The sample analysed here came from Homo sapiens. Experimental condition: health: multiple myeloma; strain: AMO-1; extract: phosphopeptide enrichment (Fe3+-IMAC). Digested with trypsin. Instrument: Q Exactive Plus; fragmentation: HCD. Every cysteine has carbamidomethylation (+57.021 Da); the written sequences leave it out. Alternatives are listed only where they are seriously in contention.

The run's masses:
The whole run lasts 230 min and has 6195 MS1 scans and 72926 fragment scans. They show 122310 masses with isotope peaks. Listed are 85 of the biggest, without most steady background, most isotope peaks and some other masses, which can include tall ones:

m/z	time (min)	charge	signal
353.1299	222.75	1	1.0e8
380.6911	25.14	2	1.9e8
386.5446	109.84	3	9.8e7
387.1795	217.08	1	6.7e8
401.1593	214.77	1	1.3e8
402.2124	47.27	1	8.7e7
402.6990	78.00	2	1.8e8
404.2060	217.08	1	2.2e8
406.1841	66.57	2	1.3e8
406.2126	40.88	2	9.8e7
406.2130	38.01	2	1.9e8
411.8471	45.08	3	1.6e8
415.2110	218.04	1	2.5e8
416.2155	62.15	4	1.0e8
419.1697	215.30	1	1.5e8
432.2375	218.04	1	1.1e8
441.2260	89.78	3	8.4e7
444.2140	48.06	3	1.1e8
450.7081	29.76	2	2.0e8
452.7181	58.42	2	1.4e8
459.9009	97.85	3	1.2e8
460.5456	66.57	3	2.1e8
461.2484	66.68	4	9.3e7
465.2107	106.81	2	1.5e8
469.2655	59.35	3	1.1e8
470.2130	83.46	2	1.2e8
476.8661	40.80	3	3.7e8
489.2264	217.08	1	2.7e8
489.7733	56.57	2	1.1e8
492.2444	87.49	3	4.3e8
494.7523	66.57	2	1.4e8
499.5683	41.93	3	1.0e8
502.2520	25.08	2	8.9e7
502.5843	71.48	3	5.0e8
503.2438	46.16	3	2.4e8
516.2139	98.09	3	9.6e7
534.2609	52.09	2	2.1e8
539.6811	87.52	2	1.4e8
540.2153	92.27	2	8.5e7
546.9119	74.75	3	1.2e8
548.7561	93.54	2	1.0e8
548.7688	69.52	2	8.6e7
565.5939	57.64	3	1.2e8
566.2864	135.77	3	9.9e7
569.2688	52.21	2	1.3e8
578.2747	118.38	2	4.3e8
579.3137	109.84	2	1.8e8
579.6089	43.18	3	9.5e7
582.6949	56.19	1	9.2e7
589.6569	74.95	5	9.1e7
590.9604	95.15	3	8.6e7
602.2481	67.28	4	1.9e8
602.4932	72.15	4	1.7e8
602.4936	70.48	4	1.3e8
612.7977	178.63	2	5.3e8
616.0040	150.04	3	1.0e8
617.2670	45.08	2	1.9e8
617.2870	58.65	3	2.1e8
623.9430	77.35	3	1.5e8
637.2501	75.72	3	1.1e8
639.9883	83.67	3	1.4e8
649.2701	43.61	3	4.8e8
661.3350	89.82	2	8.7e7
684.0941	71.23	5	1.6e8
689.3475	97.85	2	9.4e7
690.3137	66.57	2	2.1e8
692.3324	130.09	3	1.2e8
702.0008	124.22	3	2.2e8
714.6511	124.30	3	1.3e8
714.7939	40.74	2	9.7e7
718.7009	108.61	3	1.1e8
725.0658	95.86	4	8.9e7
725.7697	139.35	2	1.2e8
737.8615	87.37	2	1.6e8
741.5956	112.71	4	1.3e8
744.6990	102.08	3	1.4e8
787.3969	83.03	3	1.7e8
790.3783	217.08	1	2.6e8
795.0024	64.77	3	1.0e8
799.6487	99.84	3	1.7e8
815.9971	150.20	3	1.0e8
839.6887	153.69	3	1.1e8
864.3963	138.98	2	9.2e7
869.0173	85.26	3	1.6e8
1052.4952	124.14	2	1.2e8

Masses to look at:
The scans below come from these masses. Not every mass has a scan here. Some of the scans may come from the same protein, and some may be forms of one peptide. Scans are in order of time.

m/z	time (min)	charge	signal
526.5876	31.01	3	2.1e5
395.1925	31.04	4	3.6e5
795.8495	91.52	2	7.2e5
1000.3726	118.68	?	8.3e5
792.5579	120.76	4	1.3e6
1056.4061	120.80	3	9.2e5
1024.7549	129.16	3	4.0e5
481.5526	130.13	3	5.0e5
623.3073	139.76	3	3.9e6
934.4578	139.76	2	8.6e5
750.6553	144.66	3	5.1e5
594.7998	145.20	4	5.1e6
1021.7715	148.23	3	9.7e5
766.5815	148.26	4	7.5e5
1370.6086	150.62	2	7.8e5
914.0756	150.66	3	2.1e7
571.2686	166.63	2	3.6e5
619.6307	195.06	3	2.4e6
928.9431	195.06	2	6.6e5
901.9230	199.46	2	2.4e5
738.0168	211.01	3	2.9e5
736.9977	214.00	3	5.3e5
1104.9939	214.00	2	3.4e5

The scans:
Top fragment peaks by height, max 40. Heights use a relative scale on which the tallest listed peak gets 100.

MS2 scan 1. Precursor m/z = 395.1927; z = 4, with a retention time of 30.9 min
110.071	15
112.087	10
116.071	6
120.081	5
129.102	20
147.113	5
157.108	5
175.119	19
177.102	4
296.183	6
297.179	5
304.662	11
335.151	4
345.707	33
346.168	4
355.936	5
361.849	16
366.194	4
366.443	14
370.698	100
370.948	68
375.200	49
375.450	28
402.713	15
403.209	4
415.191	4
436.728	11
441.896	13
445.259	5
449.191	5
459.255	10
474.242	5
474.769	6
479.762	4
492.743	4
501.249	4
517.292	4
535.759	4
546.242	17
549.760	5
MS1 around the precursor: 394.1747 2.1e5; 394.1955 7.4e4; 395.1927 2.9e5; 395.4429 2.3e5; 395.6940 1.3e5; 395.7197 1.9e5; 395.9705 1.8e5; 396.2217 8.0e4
Identified fragments: 175.119 -> y1 +R; 335.151 -> y2 +C; 449.191 -> y3 +N; 546.242 -> y4 +P; 436.728 -> y7^2 +GRL; 501.249 -> y8^2 +E; 157.108 -> b2^2 +RR; 535.759 -> y9-H3PO4^2; 296.183 -> b2-NH3; 304.662 -> b5-H3PO4^2; 370.698 -> p-H3PO4^4; 112.087 -> imm. R-NH3; 370.948 -> p-H3PO4^4 iso1
Likeliest peptide: RRPS[+79.9663]EGRLPNCR
Match probability: 0.99
From: Retinoic acid-induced protein 1 (RAI1, Q7Z5J4)

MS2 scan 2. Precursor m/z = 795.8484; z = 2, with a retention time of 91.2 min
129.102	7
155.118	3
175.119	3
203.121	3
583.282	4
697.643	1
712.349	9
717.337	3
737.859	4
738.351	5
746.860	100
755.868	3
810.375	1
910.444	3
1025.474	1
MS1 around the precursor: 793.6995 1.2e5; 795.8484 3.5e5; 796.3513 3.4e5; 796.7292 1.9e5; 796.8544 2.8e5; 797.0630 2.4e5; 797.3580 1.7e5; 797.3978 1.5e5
Identified fragments: 175.119 -> y1 +R; 910.444 -> y8; 1025.474 -> y9 +D; 712.349 -> y12^2 +LRE; 583.282 -> b5-H3PO4; 746.860 -> p-H3PO4^2
Likeliest peptide: S[+79.9663]LREDQQSFTGSR
Match probability: 0.90
From: Linker for activation of T-cells family member 2 (LAT2, Q9GZY6)

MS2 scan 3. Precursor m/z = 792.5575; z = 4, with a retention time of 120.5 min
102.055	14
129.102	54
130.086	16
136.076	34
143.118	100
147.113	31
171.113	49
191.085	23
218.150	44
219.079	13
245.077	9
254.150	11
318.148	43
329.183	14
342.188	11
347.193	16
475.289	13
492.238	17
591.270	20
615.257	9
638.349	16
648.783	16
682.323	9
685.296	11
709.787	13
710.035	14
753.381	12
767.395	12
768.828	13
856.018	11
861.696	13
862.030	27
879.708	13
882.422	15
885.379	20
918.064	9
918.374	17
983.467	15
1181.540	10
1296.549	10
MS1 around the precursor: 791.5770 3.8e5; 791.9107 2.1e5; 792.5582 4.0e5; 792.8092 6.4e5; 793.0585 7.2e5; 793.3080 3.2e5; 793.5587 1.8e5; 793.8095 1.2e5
Identified fragments: 147.113 -> y1 +K; 218.150 -> y2 +A; 347.193 -> y3 +E; 475.289 -> y4 +K; 638.349 -> y5 +Y; 767.395 -> y6 +E; 882.422 -> y7 +D; 983.467 -> y8 +T; 492.238 -> y8^2; 171.113 -> b2 +GL; 318.148 -> b3 +M[+15.9949]; 129.102 -> y1-H2O; 130.086 -> y1-NH3; 329.183 -> y3-H2O; 1181.540 -> y10-H3PO4; 591.270 -> y10-H3PO4^2; 1296.549 -> y11-H3PO4; 648.783 -> y11-H3PO4^2; 254.150 -> b3-CH4SO; 143.118 -> a2; 191.085 -> int(M[+15.9949]A-CO); 219.079 -> int(M[+15.9949]A); 245.077 -> int(ED); 342.188 -> int(AGGR); 102.055 -> imm. E; 136.076 -> imm. Y
Likeliest peptide: GLM[+15.9949]AGGRPEGQYS[+79.9663]EDEDT[+79.9663]DTDEYKEAK
Match probability: 0.55
Alternative assignments: GLM[+15.9949]AGGRPEGQY[+79.9663]SEDEDT[+79.9663]DTDEYKEAK, 0.30
Too few site-determining ions to place the modification firmly.
From: Chaperone Ric-8A (RIC8A, Q9NPQ8)

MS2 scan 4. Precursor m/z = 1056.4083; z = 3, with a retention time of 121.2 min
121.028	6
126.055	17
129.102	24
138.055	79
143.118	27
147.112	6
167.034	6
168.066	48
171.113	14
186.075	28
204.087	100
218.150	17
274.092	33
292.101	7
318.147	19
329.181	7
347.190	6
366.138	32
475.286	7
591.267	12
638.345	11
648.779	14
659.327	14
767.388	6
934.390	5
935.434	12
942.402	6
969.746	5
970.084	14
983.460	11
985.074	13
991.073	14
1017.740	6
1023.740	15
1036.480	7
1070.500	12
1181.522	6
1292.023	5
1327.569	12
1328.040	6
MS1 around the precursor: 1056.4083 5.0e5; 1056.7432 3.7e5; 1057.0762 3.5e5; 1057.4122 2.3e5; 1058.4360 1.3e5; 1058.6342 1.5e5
Identified fragments: 147.112 -> y1 +K; 218.150 -> y2 +A; 347.190 -> y3 +E; 475.286 -> y4 +K; 638.345 -> y5 +Y; 767.388 -> y6 +E; 983.460 -> y8 +TD; 171.113 -> b2 +GL; 318.147 -> b3 +M[+15.9949]; 659.327 -> b7; 1070.500 -> b11; 129.102 -> y1-H2O; 329.181 -> y3-H2O; 1181.522 -> y10-H3PO4; 591.267 -> y10-H3PO4^2; 648.779 -> y11-H3PO4^2; 143.118 -> a2; 1023.740 -> p-H3PO4^3
Likeliest peptide: GLM[+15.9949]AGGRPEGQYS[+79.9663]EDEDT[+79.9663]DTDEYKEAK
Match probability: 0.70
Alternative assignments: GLM[+15.9949]AGGRPEGQY[+79.9663]SEDEDT[+79.9663]DTDEYKEAK, 0.25
Too few site-determining ions to place the modification firmly.
From: Chaperone Ric-8A (RIC8A, Q9NPQ8)

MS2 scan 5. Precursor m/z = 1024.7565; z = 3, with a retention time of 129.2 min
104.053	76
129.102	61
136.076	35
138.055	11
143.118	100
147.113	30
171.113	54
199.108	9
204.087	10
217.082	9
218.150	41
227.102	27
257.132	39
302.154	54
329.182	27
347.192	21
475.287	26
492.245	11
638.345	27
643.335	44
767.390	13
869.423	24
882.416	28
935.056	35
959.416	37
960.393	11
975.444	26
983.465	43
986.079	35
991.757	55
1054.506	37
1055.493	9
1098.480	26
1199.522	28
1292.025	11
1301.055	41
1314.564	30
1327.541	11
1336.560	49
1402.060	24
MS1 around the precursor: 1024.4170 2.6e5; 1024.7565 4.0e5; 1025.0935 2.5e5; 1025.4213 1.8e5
Identified fragments: 147.113 -> y1 +K; 218.150 -> y2 +A; 347.192 -> y3 +E; 475.287 -> y4 +K; 638.345 -> y5 +Y; 767.390 -> y6 +E; 882.416 -> y7 +D; 983.465 -> y8 +T; 492.245 -> y8^2; 1098.480 -> y9 +D; 1199.522 -> y10 +T; 1314.564 -> y11 +D; 171.113 -> b2 +GL; 302.154 -> b3 +M; 643.335 -> b7; 869.423 -> b9 +PE; 1054.506 -> b11 +GQ; 129.102 -> y1-H2O; 329.182 -> y3-H2O; 960.393 -> y16-H3PO4^2; 1301.055 -> y23-H3PO4^2; 1336.560 -> y24-H3PO4^2; 1402.060 -> y25-H3PO4^2; 143.118 -> a2; 991.757 -> p-H3PO4^3; 199.108 -> int(PE-CO); 217.082 -> int(DT); 227.102 -> int(PE); 104.053 -> imm. M; 136.076 -> imm. Y
Likeliest peptide: GLMAGGRPEGQYS[+79.9663]EDEDTDTDEYKEAK at M+1
Match probability: 0.99
From: Chaperone Ric-8A (RIC8A, Q9NPQ8)

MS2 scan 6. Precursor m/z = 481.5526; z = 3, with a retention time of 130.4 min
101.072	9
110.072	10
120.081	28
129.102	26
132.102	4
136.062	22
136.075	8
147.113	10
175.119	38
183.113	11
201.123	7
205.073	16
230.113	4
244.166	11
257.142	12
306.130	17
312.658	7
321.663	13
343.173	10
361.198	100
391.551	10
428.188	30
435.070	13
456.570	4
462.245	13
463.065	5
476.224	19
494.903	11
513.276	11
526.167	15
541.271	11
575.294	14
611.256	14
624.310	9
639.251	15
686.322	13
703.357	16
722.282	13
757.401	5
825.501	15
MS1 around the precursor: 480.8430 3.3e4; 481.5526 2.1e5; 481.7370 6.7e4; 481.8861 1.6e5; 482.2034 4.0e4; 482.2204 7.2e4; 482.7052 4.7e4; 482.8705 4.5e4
Identified fragments: 175.119 -> y1 +R; 361.198 -> y2 +W; 476.224 -> y3 +D; 575.294 -> y4 +V; 703.357 -> y5 +Q; 526.167 -> b4; 639.251 -> b5 +I; 686.322 -> y5-NH3; 343.173 -> y5-H2O^2; 428.188 -> b4-H3PO4; 541.271 -> b5-H3PO4; 722.282 -> b6-H2O; 321.663 -> b6-H3PO4^2; 611.256 -> a5; 230.113 -> int(TQ); 101.072 -> imm. Q
Likeliest peptide: S[+79.9663]RSDITQVDWR
Match probability: 0.55
Alternative assignments: SRS[+79.9663]DITQVDWR, 0.40
Too few site-determining ions to place the modification firmly.
From: Pleckstrin homology domain-containing family M member 3 (PLEKHM3, Q6ZWE6)

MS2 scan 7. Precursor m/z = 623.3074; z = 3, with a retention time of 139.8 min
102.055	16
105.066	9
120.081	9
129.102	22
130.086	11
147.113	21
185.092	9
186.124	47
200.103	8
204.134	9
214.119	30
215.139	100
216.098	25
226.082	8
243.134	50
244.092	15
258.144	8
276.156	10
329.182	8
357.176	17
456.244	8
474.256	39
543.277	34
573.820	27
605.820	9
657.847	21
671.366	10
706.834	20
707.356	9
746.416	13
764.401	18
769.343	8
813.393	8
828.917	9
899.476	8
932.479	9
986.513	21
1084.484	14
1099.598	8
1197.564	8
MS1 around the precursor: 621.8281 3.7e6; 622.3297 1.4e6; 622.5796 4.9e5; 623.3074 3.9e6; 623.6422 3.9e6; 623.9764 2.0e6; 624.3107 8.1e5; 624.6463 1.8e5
Identified fragments: 147.113 -> y1 +K; 276.156 -> y2 +E; 474.256 -> y4 +PT; 769.343 -> y6 +KS[+79.9663]; 1084.484 -> y9 +SLD; 1197.564 -> y10 +L; 706.834 -> y12^2 +SQ; 813.393 -> y14^2 +NV; 243.134 -> b2 +LE; 357.176 -> b3 +N; 456.244 -> b4 +V; 543.277 -> b5 +S; 129.102 -> y1-H2O; 130.086 -> y1-NH3; 258.144 -> y2-H2O; 671.366 -> y6-H3PO4; 899.476 -> y8-H3PO4; 986.513 -> y9-H3PO4; 1099.598 -> y10-H3PO4; 657.847 -> y12-H3PO4^2; 764.401 -> y14-H3PO4^2; 828.917 -> y15-H3PO4^2; 605.820 -> b11-NH3^2; 215.139 -> a2; 329.182 -> a3; 186.124 -> int(NV-CO); 214.119 -> int(NV); 216.098 -> int(SQ); 226.082 -> int(EN-H2O); 244.092 -> int(EN); 102.055 -> imm. E
Likeliest peptide: LENVSQLSLDKS[+79.9663]PTEK
Match probability: 0.99
From: Poly(ADP-ribose) glycohydrolase (PARG, Q86W56)

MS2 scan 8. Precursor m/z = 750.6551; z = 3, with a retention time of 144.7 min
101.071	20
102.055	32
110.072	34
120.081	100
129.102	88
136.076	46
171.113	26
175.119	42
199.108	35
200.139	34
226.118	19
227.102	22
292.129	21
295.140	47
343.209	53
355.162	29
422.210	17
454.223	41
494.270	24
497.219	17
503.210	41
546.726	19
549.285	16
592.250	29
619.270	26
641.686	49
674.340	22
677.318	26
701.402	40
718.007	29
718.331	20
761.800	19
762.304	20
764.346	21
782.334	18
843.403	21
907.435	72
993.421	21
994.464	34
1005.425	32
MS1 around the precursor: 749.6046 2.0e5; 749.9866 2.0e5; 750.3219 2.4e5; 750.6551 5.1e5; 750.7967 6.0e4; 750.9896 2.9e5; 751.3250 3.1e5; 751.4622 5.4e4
Identified fragments: 175.119 -> y1 +R; 343.209 -> y3 +PA; 503.210 -> y9^2; 546.726 -> y10^2 +S; 199.108 -> b2 +TP; 619.270 -> b5 +EQY; 782.334 -> b6 +Y; 549.285 -> y5-H3PO4; 907.435 -> y9-H3PO4; 454.223 -> y9-H3PO4^2; 994.464 -> y10-H3PO4; 993.421 -> b8-H2O; 171.113 -> a2; 227.102 -> int(PE); 292.129 -> int(QY); 355.162 -> int(PEQ); 101.071 -> imm. Q; 102.055 -> imm. E; 110.072 -> imm. H; 120.081 -> imm. F; 136.076 -> imm. Y
Likeliest peptide: TPEQYYQTFSPSSSHS[+79.9663]PAR
Match probability: 0.80
From: Retinoic acid-induced protein 1 (RAI1, Q7Z5J4), if the peptide is right

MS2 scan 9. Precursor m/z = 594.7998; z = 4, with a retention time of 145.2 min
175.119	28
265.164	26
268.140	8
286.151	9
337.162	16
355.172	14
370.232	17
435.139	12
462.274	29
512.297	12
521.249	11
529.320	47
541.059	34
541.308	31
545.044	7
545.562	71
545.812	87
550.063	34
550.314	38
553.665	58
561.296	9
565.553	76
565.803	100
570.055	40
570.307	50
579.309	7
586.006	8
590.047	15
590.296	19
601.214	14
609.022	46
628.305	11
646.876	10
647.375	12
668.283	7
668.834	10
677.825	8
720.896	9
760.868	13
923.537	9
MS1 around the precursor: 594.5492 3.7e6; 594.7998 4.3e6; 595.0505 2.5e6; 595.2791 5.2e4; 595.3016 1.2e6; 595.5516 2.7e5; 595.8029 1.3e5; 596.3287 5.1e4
Identified fragments: nothing assigned
Likeliest peptide: unassigned

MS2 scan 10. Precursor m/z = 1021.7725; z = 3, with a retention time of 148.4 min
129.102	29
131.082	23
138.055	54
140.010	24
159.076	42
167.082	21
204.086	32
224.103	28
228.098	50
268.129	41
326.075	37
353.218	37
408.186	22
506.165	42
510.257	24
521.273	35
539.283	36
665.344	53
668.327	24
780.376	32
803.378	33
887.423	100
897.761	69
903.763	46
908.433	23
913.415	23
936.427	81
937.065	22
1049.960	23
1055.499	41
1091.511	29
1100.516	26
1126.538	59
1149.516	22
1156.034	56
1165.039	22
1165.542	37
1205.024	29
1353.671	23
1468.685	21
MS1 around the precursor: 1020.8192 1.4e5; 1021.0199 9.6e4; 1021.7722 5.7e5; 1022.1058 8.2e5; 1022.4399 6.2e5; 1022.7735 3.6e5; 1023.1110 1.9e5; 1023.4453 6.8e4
Identified fragments: 665.344 -> y6; 780.376 -> y7 +D; 908.433 -> y8 +Q; 1055.499 -> y9 +F; 1126.538 -> y10 +A; 1353.671 -> y12 +NI; 1468.685 -> y13 +D; 803.378 -> y14^2 +H; 887.423 -> y16^2 +PA; 1049.960 -> y19^2 +GTS[+79.9663]; 1149.516 -> y21^2 +AQ; 913.415 -> y25^3; 159.076 -> b2 +SA; 326.075 -> b3 +S[+79.9663]; 129.102 -> y1-H2O; 1100.516 -> y21-H3PO4^2; 1165.039 -> y22-H3PO4^2; 1205.024 -> y22-H2O^2; 228.098 -> b3-H3PO4; 506.165 -> b5-H2O; 539.283 -> b6-H3PO4; 668.327 -> b7-H3PO4; 131.082 -> a2; 1165.542 -> y22-H3PO4^2 iso1
Likeliest peptide: SAS[+79.9663]PTIEAQGTS[+79.9663]PAHDNIAFQDSTSKDK
Match probability: 0.85
Alternative assignments: SAS[+79.9663]PTIEAQGT[+79.9663]SPAHDNIAFQDSTSKDK, 0.15
Too few site-determining ions to place the modification firmly.
From: Inositol 1,4,5-triphosphate receptor associated 2 (IRAG2, Q12912)

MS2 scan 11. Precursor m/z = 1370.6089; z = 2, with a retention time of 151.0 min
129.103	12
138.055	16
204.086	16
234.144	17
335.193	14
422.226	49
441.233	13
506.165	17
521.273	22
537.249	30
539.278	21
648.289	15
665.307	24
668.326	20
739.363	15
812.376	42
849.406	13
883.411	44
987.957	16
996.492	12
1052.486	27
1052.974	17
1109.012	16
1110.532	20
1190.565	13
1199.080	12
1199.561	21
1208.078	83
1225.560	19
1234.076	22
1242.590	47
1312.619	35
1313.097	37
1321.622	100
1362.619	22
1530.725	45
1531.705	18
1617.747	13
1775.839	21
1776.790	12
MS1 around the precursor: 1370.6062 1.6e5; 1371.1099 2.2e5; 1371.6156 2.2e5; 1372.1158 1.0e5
Identified fragments: 234.144 -> y2 +SK; 335.193 -> y3 +T; 422.226 -> y4 +S; 537.249 -> y5 +D; 665.307 -> y6 +Q; 812.376 -> y7 +F; 883.411 -> y8 +A; 996.492 -> y9 +I; 1110.532 -> y10 +N; 1225.560 -> y11 +D; 1362.619 -> y12 +H; 1530.725 -> y14 +PA; 1617.747 -> y15 +S; 1775.839 -> y17 +GT; 987.957 -> y19^2 +AQ; 1052.486 -> y20^2 +E; 1109.012 -> y21^2 +I; 1208.078 -> y23^2 +PT; 129.103 -> y1-H2O; 648.289 -> y6-NH3; 1199.080 -> y23-H2O^2; 1199.561 -> y23-NH3^2; 1242.590 -> y24-H3PO4^2; 506.165 -> b5-H2O; 539.278 -> b6-H3PO4; 668.326 -> b7-H3PO4; 739.363 -> b8-H3PO4; 1321.622 -> p-H3PO4^2; 441.233 -> int(PTIE)
Likeliest peptide: SAS[+79.9663]PTIEAQGTSPAHDNIAFQDSTSK
Match probability: 0.90
Alternative assignments: SASPT[+79.9663]IEAQGTSPAHDNIAFQDSTSK, 0.10
Too few site-determining ions to place the modification firmly.
From: Inositol 1,4,5-triphosphate receptor associated 2 (IRAG2, Q12912)

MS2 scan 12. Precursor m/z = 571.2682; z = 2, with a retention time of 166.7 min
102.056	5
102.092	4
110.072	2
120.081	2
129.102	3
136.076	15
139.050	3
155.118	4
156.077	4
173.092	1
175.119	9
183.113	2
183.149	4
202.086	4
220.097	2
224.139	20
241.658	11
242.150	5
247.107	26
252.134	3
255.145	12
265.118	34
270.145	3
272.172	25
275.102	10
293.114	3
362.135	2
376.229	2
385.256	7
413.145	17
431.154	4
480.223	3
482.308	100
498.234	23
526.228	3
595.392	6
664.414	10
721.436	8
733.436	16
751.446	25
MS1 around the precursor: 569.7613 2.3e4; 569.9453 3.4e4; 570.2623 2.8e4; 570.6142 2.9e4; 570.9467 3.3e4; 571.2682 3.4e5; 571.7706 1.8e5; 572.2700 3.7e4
Identified fragments: 175.119 -> y1 +R; 272.172 -> y2 +P; 385.256 -> y3 +L; 482.308 -> y4 +P; 241.658 -> y4^2; 595.392 -> y5 +L; 293.114 -> b2 +EY; 255.145 -> y2-NH3; 664.414 -> y6-H3PO4; 751.446 -> y7-H3PO4; 376.229 -> y7-H3PO4^2; 498.234 -> y8-NH3^2; 275.102 -> b2-H2O; 362.135 -> b3-H2O; 102.056 -> a1; 265.118 -> a2; 136.076 -> imm. Y
Likeliest peptide: EYSS[+79.9663]LPLPR
Match probability: 0.90
Alternative assignments: EYS[+79.9663]SLPLPR, 0.10
Too few site-determining ions to place the modification firmly.
From: Inositol 1,4,5-triphosphate receptor associated 2 (IRAG2, Q12912)

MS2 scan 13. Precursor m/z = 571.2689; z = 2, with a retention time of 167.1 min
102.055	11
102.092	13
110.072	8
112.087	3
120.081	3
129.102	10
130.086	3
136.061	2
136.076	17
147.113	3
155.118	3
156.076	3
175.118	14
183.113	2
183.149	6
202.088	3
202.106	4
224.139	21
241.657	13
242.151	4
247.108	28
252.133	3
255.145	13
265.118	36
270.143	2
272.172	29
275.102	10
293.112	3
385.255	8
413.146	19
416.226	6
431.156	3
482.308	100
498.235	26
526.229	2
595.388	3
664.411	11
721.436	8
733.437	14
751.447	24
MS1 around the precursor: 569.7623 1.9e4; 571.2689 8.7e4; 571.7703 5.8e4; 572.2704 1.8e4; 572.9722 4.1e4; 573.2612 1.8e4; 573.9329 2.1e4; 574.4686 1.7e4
Same precursor as scan 12 and at about the same time. The peaks in common include scan 12's b2, y1, y2, y3, y4, y4^2 and y5.
Identified fragments: 175.118 -> y1 +R; 272.172 -> y2 +P; 385.255 -> y3 +L; 482.308 -> y4 +P; 241.657 -> y4^2; 595.388 -> y5 +L; 293.112 -> b2 +EY; 255.145 -> y2-NH3; 664.411 -> y6-H3PO4; 751.447 -> y7-H3PO4; 498.235 -> y8-NH3^2; 275.102 -> b2-H2O; 102.055 -> a1; 265.118 -> a2; 112.087 -> imm. R-NH3; 136.076 -> imm. Y
Likeliest peptide: EYSS[+79.9663]LPLPR
Match probability: 0.85
Alternative assignments: EYS[+79.9663]SLPLPR, 0.10
Too few site-determining ions to place the modification firmly.
From: Inositol 1,4,5-triphosphate receptor associated 2 (IRAG2, Q12912)

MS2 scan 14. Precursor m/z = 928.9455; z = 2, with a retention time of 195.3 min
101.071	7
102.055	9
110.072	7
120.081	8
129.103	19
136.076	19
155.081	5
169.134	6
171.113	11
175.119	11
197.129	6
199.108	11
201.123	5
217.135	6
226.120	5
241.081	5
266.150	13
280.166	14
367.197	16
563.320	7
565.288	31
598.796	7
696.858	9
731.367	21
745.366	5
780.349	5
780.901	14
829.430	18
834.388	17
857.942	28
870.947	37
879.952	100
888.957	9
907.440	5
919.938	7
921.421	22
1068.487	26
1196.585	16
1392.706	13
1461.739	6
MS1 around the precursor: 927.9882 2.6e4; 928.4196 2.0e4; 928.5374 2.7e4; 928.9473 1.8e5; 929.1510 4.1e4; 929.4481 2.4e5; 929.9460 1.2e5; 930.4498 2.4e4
Identified fragments: 175.119 -> y1 +R; 565.288 -> y4 +FWG; 834.388 -> y7 +PGD; 921.421 -> y8 +S; 1068.487 -> y9 +F; 1196.585 -> y10 +K; 598.796 -> y10^2; 1392.706 -> y12 +PV; 696.858 -> y12^2; 780.349 -> y13^2 +S[+79.9663]; 199.108 -> b2 +TP; 1461.739 -> y13-H3PO4; 731.367 -> y13-H3PO4^2; 780.901 -> y14-H3PO4^2; 829.430 -> y15-H3PO4^2; 280.166 -> b3-H2O; 367.197 -> b4-H3PO4; 563.320 -> b6-H3PO4; 171.113 -> a2; 879.952 -> p-H3PO4^2; 919.938 -> p-H2O^2; 155.081 -> int(PG); 169.134 -> int(PV-CO); 197.129 -> int(PV); 120.081 -> imm. F
Likeliest peptide: TPVS[+79.9663]PVKFSPGDFWGR
Match probability: 0.99
From: Ribosomal protein S6 kinase beta-1 (RPS6KB1, P23443)

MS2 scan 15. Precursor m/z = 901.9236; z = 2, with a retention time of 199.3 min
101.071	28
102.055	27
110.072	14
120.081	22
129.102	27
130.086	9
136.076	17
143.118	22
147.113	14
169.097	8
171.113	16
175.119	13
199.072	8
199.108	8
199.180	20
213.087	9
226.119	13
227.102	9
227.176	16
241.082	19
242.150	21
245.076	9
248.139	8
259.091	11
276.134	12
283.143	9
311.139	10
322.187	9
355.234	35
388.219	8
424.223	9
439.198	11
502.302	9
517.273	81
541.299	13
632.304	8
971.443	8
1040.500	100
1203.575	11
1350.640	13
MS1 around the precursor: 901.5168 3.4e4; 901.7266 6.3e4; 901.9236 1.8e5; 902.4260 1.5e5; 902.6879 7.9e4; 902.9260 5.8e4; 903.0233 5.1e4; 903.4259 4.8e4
Identified fragments: 175.119 -> y1 +R; 517.273 -> y5; 632.304 -> y6 +D; 227.176 -> b2 +LL; 355.234 -> b3 +Q; 502.302 -> b4 +F; 1040.500 -> y10-H3PO4; 1203.575 -> y11-H3PO4; 1350.640 -> y12-H3PO4; 199.180 -> a2; 169.097 -> int(PA); 213.087 -> int(DP); 242.150 -> int(LQ); 245.076 -> int(ED); 248.139 -> int(QF-CO); 276.134 -> int(QF); 283.143 -> int(FY-CO); 311.139 -> int(FY); 439.198 -> int(QFY); 101.071 -> imm. Q; 102.055 -> imm. E; 120.081 -> imm. F; 136.076 -> imm. Y
Likeliest peptide: LLQFYPS[+79.9663]LEDPASSR
Match probability: 0.99
From: Linker for activation of T-cells family member 2 (LAT2, Q9GZY6)

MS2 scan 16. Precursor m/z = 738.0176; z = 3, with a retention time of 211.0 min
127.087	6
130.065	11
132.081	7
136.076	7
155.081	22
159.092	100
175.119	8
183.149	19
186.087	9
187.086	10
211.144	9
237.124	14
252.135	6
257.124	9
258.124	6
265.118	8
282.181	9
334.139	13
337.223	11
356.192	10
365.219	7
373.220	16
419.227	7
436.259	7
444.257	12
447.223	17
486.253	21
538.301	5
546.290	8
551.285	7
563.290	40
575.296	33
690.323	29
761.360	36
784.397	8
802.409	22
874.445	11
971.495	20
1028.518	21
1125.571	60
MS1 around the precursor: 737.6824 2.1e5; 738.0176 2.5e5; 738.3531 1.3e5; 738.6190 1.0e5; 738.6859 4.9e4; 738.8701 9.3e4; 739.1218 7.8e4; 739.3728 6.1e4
Identified fragments: 175.119 -> y1 +R; 373.220 -> y3 +PT; 444.257 -> y4 +A; 575.296 -> y5 +M; 690.323 -> y6 +D; 761.360 -> y7 +A; 874.445 -> y8 +L; 971.495 -> y9 +P; 486.253 -> y9^2; 1028.518 -> y10 +G; 1125.571 -> y11 +P; 563.290 -> y11^2; 265.118 -> b2 +TY; 356.192 -> y3-NH3; 334.139 -> b3-H3PO4; 447.223 -> b4-H3PO4; 546.290 -> b5-H3PO4; 802.409 -> b8-H3PO4; 237.124 -> a2; 127.087 -> int(PG-CO); 155.081 -> int(PG); 183.149 -> int(PL-CO); 186.087 -> int(GQ); 211.144 -> int(PL); 252.135 -> int(PGP); 257.124 -> int(GQA); 258.124 -> int(AW); 282.181 -> int(PLA); 365.219 -> int(PGPL); 551.285 -> int(PGPLAD); 136.076 -> imm. Y; 159.092 -> imm. W
Likeliest peptide: TYS[+79.9663]LVGQAWPGPLADMAPTR at M+1
Match probability: 0.95
From: Linker for activation of T-cells family member 2 (LAT2, Q9GZY6)

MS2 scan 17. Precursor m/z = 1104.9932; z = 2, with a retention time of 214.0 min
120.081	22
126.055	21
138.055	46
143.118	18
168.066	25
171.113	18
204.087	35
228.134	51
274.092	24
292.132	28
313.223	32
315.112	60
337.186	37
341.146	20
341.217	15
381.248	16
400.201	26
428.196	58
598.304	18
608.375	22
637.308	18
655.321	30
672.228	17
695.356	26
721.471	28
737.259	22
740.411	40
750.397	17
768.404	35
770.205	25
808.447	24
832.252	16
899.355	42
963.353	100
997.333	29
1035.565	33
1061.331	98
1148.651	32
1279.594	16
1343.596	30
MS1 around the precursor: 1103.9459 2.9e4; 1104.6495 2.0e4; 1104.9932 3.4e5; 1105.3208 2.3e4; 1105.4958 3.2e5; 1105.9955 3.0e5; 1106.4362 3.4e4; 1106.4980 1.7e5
Identified fragments: 292.132 -> y2 +CI; 1061.331 -> y8; 171.113 -> b2 +GL; 228.134 -> b3 +G; 341.217 -> b4 +L; 655.321 -> b7 +PGC; 768.404 -> b8 +I; 1035.565 -> b11 +PGL; 1148.651 -> b12 +L; 737.259 -> y6-H3PO4; 963.353 -> y8-H3PO4; 997.333 -> y8-CH4SO; 1343.596 -> y12-H3PO4; 637.308 -> b7-H2O; 750.397 -> b8-H2O; 143.118 -> a2; 313.223 -> a4; 740.411 -> a8; 315.112 -> int(PGC); 341.146 -> int(PEN); 381.248 -> int(LGLP); 428.196 -> int(LPGC); 770.205 -> int(PENS[+79.9663]M[+15.9949]D)
Likeliest peptide: GLGLPGCIPGLLPENS[+79.9663]M[+15.9949]DCI
Match probability: 0.90
From: Histone chaperone ASF1B (ASF1B, Q9NVP2)

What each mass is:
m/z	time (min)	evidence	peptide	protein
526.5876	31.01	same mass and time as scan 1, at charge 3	RRPS[+79.9663]EGRLPNCR	RAI1
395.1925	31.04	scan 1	RRPS[+79.9663]EGRLPNCR	RAI1
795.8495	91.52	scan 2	S[+79.9663]LREDQQSFTGSR	LAT2
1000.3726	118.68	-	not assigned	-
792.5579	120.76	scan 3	GLM[+15.9949]AGGRPEGQYS[+79.9663]EDEDT[+79.9663]DTDEYKEAK (site uncertain)	RIC8A
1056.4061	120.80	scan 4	GLM[+15.9949]AGGRPEGQYS[+79.9663]EDEDT[+79.9663]DTDEYKEAK (site uncertain)	RIC8A
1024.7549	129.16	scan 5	GLMAGGRPEGQYS[+79.9663]EDEDTDTDEYKEAK at M+1	RIC8A
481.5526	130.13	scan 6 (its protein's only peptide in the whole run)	S[+79.9663]RSDITQVDWR (site uncertain)	PLEKHM3 (rests on one peptide)
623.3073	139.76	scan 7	LENVSQLSLDKS[+79.9663]PTEK	PARG
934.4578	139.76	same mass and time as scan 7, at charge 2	LENVSQLSLDKS[+79.9663]PTEK	PARG
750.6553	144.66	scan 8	TPEQYYQTFSPSSSHS[+79.9663]PAR (uncertain)	RAI1, if the peptide is right
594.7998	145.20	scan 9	not assigned	-
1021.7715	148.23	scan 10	SAS[+79.9663]PTIEAQGTS[+79.9663]PAHDNIAFQDSTSKDK (site uncertain)	IRAG2
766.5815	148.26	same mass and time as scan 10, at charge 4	SAS[+79.9663]PTIEAQGTS[+79.9663]PAHDNIAFQDSTSKDK (site uncertain)	IRAG2
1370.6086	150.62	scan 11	SAS[+79.9663]PTIEAQGTSPAHDNIAFQDSTSK (site uncertain)	IRAG2
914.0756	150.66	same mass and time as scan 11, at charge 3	SAS[+79.9663]PTIEAQGTSPAHDNIAFQDSTSK (site uncertain)	IRAG2
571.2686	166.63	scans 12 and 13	EYSS[+79.9663]LPLPR (site uncertain)	IRAG2
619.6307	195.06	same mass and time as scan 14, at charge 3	TPVS[+79.9663]PVKFSPGDFWGR	RPS6KB1
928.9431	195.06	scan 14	TPVS[+79.9663]PVKFSPGDFWGR	RPS6KB1
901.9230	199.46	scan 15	LLQFYPS[+79.9663]LEDPASSR	LAT2
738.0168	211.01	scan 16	TYS[+79.9663]LVGQAWPGPLADMAPTR at M+1	LAT2
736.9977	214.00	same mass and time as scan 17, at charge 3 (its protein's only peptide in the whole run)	GLGLPGCIPGLLPENS[+79.9663]M[+15.9949]DCI	ASF1B (rests on one peptide)
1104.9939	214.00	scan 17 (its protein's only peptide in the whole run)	GLGLPGCIPGLLPENS[+79.9663]M[+15.9949]DCI	ASF1B (rests on one peptide)

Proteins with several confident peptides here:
- Scans 2, 15 and 16: 3 peptides of Linker for activation of T-cells family member 2 (LAT2, Q9GZY6). These scans cover residues 44-76 and 80-94 of its 243 residues.
- Scans 10, 11, 12 and 13: 3 peptides of Inositol 1,4,5-triphosphate receptor associated 2 (IRAG2, Q12912). These scans cover residues 81-89 and 129-156 of its 555 residues.